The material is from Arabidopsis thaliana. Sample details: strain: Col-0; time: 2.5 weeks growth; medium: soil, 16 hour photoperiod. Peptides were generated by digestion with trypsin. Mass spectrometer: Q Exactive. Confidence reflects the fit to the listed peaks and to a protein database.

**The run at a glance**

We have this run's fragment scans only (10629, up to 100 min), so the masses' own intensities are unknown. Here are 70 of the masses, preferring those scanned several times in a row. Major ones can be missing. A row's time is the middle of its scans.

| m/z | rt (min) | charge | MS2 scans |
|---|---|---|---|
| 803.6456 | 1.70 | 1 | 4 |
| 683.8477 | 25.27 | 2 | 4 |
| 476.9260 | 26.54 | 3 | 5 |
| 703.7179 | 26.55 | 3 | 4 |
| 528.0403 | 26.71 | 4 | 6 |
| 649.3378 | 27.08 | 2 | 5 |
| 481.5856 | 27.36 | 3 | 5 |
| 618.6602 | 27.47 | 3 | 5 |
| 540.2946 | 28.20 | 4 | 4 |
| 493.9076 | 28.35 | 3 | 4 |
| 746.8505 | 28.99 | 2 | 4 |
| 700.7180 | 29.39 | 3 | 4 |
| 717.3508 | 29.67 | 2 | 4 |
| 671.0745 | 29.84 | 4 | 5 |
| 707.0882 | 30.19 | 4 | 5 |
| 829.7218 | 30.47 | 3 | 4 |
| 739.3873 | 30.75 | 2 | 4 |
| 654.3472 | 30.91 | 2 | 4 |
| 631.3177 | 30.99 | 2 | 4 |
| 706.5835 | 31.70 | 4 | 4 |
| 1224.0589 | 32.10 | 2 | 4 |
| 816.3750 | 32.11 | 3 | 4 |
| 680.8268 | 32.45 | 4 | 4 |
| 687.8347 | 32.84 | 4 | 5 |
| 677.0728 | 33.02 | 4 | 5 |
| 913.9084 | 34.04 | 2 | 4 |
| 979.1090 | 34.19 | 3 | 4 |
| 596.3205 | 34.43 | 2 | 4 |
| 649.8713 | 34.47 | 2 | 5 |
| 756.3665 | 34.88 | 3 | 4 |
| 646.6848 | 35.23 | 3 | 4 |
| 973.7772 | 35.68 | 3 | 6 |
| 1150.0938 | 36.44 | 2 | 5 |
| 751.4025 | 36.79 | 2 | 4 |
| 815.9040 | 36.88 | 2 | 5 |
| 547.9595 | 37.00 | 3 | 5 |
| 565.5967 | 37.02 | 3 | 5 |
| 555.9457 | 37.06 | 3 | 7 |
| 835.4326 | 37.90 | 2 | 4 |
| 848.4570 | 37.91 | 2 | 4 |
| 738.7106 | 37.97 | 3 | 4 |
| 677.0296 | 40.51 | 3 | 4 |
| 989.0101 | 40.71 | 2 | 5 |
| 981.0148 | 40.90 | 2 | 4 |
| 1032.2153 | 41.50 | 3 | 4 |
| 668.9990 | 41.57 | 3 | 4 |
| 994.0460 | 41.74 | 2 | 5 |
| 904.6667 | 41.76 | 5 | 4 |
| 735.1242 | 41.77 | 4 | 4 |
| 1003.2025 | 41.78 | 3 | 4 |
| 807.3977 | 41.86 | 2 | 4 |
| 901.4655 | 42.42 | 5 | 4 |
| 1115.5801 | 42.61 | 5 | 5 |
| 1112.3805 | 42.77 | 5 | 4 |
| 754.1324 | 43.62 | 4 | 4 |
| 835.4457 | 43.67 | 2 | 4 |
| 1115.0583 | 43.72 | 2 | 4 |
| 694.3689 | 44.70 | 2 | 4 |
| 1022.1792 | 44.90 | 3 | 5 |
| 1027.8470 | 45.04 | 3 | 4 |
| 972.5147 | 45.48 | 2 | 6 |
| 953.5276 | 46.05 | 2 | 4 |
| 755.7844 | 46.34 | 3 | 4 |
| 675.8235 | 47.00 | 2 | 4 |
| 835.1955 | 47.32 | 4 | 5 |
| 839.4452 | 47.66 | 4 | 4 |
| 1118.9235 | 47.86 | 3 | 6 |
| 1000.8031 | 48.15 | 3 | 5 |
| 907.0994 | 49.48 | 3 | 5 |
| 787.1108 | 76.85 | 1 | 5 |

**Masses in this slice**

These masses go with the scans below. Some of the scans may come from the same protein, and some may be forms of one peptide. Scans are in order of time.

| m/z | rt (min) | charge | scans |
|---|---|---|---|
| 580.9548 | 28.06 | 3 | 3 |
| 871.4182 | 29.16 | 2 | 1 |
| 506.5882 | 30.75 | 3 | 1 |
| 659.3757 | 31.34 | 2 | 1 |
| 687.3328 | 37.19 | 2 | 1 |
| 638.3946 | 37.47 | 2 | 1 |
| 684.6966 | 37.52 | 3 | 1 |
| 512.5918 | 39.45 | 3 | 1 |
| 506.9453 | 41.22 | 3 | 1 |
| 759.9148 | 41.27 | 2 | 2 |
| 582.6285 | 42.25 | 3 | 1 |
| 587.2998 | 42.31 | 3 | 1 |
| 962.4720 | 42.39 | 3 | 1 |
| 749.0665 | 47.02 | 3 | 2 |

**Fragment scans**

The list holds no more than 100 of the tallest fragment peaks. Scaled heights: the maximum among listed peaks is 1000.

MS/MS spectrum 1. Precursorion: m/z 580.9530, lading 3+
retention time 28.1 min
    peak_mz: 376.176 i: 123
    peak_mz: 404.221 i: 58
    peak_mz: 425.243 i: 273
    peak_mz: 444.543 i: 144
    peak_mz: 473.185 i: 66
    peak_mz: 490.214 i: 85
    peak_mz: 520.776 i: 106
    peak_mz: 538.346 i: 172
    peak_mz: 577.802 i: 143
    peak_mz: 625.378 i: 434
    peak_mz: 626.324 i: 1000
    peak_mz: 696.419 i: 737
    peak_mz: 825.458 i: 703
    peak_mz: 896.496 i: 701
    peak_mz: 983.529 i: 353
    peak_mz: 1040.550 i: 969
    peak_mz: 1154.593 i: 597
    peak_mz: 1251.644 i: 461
Ion assignments:
- y10++, 520.776
- y4+, 538.346
- y11++, 577.802
- y5+, 625.378
- y12++, 626.324
- y6+, 696.419
- y7+, 825.458
- y8+, 896.496
- y9+, 983.529
- y10+, 1040.550
- y11+, 1154.593
- y12+, 1251.644
Likeliest peptide: NFNNPNGSAEASLHIR, 99%

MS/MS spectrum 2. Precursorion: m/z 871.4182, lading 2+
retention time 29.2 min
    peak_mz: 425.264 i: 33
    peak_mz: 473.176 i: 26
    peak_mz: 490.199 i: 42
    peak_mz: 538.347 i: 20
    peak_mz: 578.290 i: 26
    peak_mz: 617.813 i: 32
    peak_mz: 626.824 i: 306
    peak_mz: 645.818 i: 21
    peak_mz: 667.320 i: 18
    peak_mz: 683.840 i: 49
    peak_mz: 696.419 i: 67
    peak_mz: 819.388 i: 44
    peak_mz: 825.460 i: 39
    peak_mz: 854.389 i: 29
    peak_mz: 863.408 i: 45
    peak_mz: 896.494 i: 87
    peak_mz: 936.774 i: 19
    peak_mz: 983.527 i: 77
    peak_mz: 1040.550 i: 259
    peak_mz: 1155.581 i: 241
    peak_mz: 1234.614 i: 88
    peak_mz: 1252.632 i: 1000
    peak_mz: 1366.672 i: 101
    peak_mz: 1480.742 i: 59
Against scan 1, this peptide measures about 0.98 Da heavier. Recurring here: scan 1's y4+, y6+, y7+, y8+, y9+ and y10+. Shifted by that mass, divided by the ion's charge: scan 1's y11+ to 1155.581, y11++ to 578.290, y12+ to 1252.632, y12++ to 626.824.
Ion assignments:
- y3+, 425.264
- b4-NH3+, 473.176
- b4+, 490.199
- y4+, 538.347
- y11++, 578.290
- y12-H2O++, 617.813
- y12++, 626.824
- y13++, 683.840
- y6+, 696.419
- y7+, 825.460
- y8+, 896.494
- y9+, 983.527
- y10+, 1040.550
- y11+, 1155.581
- y12-H2O+, 1234.614
- y12+, 1252.632
- y13+, 1366.672
Likeliest peptide: NFNNPN(deam)GSAEASLHIR, 99%

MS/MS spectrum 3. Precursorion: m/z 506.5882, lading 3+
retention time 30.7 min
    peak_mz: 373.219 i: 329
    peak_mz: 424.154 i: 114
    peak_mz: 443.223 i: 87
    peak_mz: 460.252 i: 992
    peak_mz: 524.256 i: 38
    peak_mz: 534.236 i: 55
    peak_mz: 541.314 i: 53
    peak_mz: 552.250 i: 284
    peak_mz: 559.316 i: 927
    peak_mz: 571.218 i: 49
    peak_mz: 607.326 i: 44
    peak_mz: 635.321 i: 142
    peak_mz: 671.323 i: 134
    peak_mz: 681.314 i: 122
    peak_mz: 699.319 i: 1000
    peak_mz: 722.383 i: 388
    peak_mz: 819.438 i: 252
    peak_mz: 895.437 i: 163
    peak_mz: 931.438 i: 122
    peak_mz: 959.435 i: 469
Ion assignments:
- y3+, 373.219
- internal FM(ox)E, 424.154
- y4-NH3+, 443.223
- y4+, 460.252
- a4+, 524.256
- b4-H2O+, 534.236
- y5-H2O+, 541.314
- b4+, 552.250
- y5+, 559.316
- b5-CH4SO+, 635.321
- a5+, 671.323
- b5-H2O+, 681.314
- b5+, 699.319
- y6+, 722.383
- y7+, 819.438
- b7-CH4SO+, 895.437
- a7+, 931.438
- b7+, 959.435
Likeliest peptide: KFM(ox)EFPYVSPTR, 99%

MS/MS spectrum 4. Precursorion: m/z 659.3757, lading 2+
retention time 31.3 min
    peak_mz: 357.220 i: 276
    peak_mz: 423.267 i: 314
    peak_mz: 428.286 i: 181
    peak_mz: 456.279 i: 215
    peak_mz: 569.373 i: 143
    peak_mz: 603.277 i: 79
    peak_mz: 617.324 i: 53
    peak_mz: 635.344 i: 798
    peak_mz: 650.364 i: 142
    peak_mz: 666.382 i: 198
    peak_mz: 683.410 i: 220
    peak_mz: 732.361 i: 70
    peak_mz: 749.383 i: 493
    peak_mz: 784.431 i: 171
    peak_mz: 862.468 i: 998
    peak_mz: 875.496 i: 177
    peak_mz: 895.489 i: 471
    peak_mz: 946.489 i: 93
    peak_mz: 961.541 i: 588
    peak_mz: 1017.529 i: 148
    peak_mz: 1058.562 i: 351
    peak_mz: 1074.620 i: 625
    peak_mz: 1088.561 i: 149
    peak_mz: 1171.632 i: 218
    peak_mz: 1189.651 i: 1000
Ion assignments:
- b3+, 357.220
- y3+, 423.267
- a4+, 428.286
- b4+, 456.279
- b5+, 569.373
- y5-H2O+, 617.324
- y5+, 635.344
- precursor-H2O++, 650.364
- b6-NH3+, 666.382
- b6+, 683.410
- y6-NH3+, 732.361
- y6+, 749.383
- y7+, 862.468
- b8+, 895.489
- y8+, 961.541
- b9+, 1058.562
- y9+, 1074.620
- b10+, 1171.632
- y10+, 1189.651
Likeliest peptide: KDLVLNPDYLK, 99%

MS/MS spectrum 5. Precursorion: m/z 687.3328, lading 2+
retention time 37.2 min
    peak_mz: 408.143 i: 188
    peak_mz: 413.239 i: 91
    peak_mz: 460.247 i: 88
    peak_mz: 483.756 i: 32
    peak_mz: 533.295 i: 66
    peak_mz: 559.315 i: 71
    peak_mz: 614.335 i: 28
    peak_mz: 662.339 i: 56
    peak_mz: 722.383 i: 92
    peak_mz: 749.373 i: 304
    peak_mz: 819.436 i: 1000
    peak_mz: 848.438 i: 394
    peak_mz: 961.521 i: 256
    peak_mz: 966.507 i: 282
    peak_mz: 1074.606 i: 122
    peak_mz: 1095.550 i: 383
Relative to scan 3, the neutral mass is about 144.09 Da lighter. The peaks in common include that scan's y4+, y5+, y6+ and y7+.
Ion assignments:
- y4+, 460.247
- y8++, 483.756
- y5+, 559.315
- y6+, 722.383
- y7+, 819.436
- y8+, 966.507
- y9+, 1095.550
Likeliest peptide: FMEFPYVSPTR, 99%
Probable second peptide in the scan: GLELLVSEGESIK, charge 2, m/z 687.38; its peaks: b4+ 413.239, y5+ 533.295, y6+ 662.339, y8+ 848.438, y9+ 961.521, y10+ 1074.606

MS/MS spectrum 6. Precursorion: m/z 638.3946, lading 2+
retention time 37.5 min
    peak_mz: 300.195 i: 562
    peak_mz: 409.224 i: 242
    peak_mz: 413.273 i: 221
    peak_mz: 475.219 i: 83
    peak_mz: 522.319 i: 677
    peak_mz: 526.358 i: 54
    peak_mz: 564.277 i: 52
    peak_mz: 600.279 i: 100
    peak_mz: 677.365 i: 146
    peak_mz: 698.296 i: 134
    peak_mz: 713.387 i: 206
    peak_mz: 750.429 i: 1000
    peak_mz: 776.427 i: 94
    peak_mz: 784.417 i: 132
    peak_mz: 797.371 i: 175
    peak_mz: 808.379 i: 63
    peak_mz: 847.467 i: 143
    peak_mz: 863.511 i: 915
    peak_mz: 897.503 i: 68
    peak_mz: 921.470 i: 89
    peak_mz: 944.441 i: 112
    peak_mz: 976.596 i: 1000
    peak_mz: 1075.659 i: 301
Ion assignments:
- b3+, 300.195
- y3+, 409.224
- b4+, 413.273
- y4+, 522.319
- b5+, 526.358
- y6+, 750.429
- y7+, 863.511
- y8+, 976.596
- y9+, 1075.659
Likeliest peptide: SLVLILDLPHR, 99%

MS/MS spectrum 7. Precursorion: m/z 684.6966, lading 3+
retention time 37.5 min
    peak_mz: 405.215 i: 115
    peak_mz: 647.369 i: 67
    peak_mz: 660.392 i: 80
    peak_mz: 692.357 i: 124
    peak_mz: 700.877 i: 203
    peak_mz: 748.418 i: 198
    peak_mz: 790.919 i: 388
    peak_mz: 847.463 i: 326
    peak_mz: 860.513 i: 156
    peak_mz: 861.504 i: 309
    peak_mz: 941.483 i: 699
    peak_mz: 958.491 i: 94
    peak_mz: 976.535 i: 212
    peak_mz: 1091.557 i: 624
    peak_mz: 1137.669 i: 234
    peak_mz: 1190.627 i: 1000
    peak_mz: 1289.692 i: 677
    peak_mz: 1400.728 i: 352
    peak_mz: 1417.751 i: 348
Ion assignments:
- internal LYQ, 405.215
- y5+, 647.369
- y6+, 748.418
- y13++, 790.919
- y7+, 861.504
- y16++, 941.483
- y8+, 976.535
- y9+, 1091.557
- y10+, 1190.627
- y11+, 1289.692
- y12-NH3+, 1400.728
- y12+, 1417.751
Likeliest peptide: AVGMLYQVVDDITEDKKK, 99%

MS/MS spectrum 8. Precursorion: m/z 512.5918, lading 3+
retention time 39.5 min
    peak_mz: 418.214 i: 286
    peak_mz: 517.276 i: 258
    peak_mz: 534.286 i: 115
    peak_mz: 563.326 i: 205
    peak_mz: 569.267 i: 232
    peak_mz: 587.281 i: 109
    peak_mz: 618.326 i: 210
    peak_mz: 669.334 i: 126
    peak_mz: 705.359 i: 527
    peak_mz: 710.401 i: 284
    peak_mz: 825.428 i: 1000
Ion assignments:
- y4+, 517.276
- b5-H2O+, 569.267
- b5+, 587.281
- y5+, 618.326
- y6+, 705.359
Likeliest peptide: QLMVDLMSTVENR, 90%

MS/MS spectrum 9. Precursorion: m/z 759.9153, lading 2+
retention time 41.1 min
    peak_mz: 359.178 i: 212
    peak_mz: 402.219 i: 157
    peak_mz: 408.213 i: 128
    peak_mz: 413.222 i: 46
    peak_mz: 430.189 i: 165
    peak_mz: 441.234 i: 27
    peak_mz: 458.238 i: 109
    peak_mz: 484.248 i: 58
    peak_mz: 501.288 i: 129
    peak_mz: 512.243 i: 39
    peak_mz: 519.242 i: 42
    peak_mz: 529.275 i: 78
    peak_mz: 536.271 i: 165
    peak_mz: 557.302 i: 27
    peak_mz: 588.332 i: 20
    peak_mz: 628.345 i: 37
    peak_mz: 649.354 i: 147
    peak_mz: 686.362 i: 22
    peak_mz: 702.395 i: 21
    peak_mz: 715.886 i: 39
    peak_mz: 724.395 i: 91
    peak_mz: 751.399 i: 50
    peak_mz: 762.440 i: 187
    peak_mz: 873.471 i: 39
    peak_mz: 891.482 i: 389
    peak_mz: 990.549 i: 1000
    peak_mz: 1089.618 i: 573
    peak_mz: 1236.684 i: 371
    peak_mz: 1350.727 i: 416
Ion assignments:
- y4+, 408.213
- internal PNFV, 458.238
- b5-NH3+, 512.243
- y5-NH3+, 519.242
- b5+, 529.275
- y5+, 536.271
- b6+, 628.345
- y6+, 649.354
- y13-NH3++, 715.886
- y13++, 724.395
- precursor-NH3++, 751.399
- y7+, 762.440
- y8-H2O+, 873.471
- y8+, 891.482
- y9+, 990.549
- y10+, 1089.618
- y11+, 1236.684
- y12+, 1350.727
Likeliest peptide: APNFVVELIQSSSK, 99%

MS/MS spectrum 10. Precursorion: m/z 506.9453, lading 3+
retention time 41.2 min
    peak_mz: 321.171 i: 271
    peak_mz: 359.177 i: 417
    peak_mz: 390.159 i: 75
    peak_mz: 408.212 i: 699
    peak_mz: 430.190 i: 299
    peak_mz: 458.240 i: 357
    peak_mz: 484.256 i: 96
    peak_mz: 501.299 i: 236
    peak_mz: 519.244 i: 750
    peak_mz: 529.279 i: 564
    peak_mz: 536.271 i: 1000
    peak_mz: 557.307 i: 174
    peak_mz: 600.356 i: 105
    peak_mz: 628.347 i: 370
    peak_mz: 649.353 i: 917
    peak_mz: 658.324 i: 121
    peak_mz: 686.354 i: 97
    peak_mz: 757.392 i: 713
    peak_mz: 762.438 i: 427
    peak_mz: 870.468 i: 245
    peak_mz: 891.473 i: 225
Same neutral mass as scan 9, in a different charge state and at about the same time. Recurring here: that scan's b5+, b6+, y4+, y5+, y6+, y7+ and y8+.
Ion assignments:
- y3+, 321.171
- y4+, 408.212
- internal PNFV, 458.240
- y5-NH3+, 519.244
- b5+, 529.279
- y5+, 536.271
- internal PNFVV, 557.307
- a6+, 600.356
- b6+, 628.347
- y6+, 649.353
- internal PNFVVE, 686.354
- b7+, 757.392
- y7+, 762.438
- b8+, 870.468
- y8+, 891.473
Likeliest peptide: APNFVVELIQSSSK, 99%

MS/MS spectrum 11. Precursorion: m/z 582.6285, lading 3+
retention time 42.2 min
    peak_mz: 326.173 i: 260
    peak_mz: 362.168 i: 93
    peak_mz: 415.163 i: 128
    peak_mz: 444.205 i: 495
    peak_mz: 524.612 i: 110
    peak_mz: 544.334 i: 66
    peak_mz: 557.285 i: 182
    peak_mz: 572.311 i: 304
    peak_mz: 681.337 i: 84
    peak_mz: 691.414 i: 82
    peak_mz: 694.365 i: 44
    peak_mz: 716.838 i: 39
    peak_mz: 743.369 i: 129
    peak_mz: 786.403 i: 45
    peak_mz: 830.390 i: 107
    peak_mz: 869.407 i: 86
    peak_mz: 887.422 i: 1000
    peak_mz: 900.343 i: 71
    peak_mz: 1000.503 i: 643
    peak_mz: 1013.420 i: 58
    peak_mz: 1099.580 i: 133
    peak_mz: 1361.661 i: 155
Ion assignments:
- internal PID, 326.173
- y3+, 444.205
- y4+, 557.285
- internal PIDFV, 572.311
- y11++, 681.337
- y5+, 743.369
- y13++, 786.403
- y6+, 830.390
- y7-H2O+, 869.407
- y7+, 887.422
- y8+, 1000.503
- y9+, 1099.580
- y11+, 1361.661
Likeliest peptide: SSPIDFVIGSWIHC(cam)K, 99%

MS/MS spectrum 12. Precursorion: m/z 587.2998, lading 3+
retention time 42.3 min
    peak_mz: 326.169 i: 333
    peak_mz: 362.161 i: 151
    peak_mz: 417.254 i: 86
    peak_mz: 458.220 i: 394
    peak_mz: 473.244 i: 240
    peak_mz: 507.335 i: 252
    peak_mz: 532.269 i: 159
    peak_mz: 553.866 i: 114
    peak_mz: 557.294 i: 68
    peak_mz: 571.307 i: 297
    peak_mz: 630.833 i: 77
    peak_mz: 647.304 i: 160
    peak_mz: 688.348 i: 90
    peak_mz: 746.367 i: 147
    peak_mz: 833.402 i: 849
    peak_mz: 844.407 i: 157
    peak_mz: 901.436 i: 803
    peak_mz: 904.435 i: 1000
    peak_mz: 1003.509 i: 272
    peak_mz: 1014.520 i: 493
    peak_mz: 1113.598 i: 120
Compared with scan 11, the neutral mass is about 14.01 Da heavier. Shifted by that mass: scan 11's y3+ to 458.220, y4+ to 571.307, y6+ to 844.407, y7+ to 901.436, y8+ to 1014.520.
Ion assignments:
- internal PID, 326.169
- y3+, 458.220
- y9++, 557.294
- y4+, 571.307
- y10++, 630.833
- b6+, 647.304
- y11++, 688.348
- b7+, 746.367
- y6+, 844.407
- y7+, 901.436
- b10+, 1003.509
- y8+, 1014.520
- y9+, 1113.598
Likeliest peptide: SSPIDFVIGSWIHC(pam)K, 75% / something unlisted, 25%

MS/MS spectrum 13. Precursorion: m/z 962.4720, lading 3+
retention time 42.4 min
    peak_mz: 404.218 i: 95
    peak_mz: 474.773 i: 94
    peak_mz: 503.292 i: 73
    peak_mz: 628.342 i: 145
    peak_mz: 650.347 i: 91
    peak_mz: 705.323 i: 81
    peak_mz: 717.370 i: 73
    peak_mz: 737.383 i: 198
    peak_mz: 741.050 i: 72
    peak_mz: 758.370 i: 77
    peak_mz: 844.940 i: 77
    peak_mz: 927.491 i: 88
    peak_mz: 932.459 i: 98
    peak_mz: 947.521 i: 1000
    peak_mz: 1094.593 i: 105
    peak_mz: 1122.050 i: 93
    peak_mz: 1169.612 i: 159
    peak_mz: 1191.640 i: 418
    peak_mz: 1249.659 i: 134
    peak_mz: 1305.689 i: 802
Ion assignments:
- y3+, 404.218
- y4+, 503.292
- y5+, 650.347
- b8+, 705.323
- y6+, 737.383
- y8+, 947.521
- y9+, 1094.593
- y10+, 1191.640
- y12+, 1305.689
Likeliest peptide: TVGSTGMAAGQYVDLEGGPFPLSFVQEK, 90%

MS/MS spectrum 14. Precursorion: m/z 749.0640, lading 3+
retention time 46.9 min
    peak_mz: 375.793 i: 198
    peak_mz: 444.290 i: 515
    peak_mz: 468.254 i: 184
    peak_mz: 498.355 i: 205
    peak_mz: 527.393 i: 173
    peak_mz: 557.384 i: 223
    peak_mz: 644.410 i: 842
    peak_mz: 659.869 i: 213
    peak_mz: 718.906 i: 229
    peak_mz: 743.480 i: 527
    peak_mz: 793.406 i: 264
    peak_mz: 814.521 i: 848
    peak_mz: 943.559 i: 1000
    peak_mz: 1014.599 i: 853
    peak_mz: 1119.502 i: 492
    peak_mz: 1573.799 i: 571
Ion assignments:
- y4+, 444.290
- y5+, 557.384
- y6+, 644.410
- y7+, 743.480
- y8+, 814.521
- y9+, 943.559
- y10+, 1014.599
Likeliest peptide: YQTEEPIGEALAEAVSLGLVR, 90%

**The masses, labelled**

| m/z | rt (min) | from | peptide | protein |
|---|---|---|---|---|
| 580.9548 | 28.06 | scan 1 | NFNNPNGSAEASLHIR | RCCR |
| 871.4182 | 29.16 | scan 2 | NFNNPN(deam)GSAEASLHIR | RCCR |
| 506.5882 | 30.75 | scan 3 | KFM(ox)EFPYVSPTR | RCCR |
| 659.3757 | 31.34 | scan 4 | KDLVLNPDYLK | RCCR |
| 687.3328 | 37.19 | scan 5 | FMEFPYVSPTR | RCCR |
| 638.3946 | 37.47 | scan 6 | SLVLILDLPHR | RCCR |
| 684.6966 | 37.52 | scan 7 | AVGMLYQVVDDITEDKKK | GGR |
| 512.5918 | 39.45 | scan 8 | QLMVDLMSTVENR | RCCR |
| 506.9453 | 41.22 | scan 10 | APNFVVELIQSSSK | RCCR |
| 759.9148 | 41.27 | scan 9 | APNFVVELIQSSSK | RCCR |
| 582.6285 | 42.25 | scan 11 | SSPIDFVIGSWIHC(cam)K | RCCR |
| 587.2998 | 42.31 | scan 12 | SSPIDFVIGSWIHC(pam)K (uncertain) | RCCR, if the peptide is right |
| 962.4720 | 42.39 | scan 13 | TVGSTGMAAGQYVDLEGGPFPLSFVQEK | GGR |
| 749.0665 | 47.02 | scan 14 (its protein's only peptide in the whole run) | YQTEEPIGEALAEAVSLGLVR | NADP-dependent oxidoreductase domain-containing protein (A0A654EL92) (rests on one peptide) |

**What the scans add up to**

- Scans 1, 2, 3, 4, 5, 6, 8, 9, 10 and 11: 8 peptides of Red chlorophyll catabolite reductase, chloroplastic (RCCR, Q8LDU4). These scans cover residues 51-62, 64-76, 92-107, 112-126 and 148-183 of its 319 residues. Scan 12 may belong here too.
- Scans 7 and 13: 2 peptides of Heterodimeric geranylgeranyl pyrophosphate synthase small subunit, chloroplastic (GGR, Q39108). These scans cover residues 192-219 and 252-269 of its 326 residues.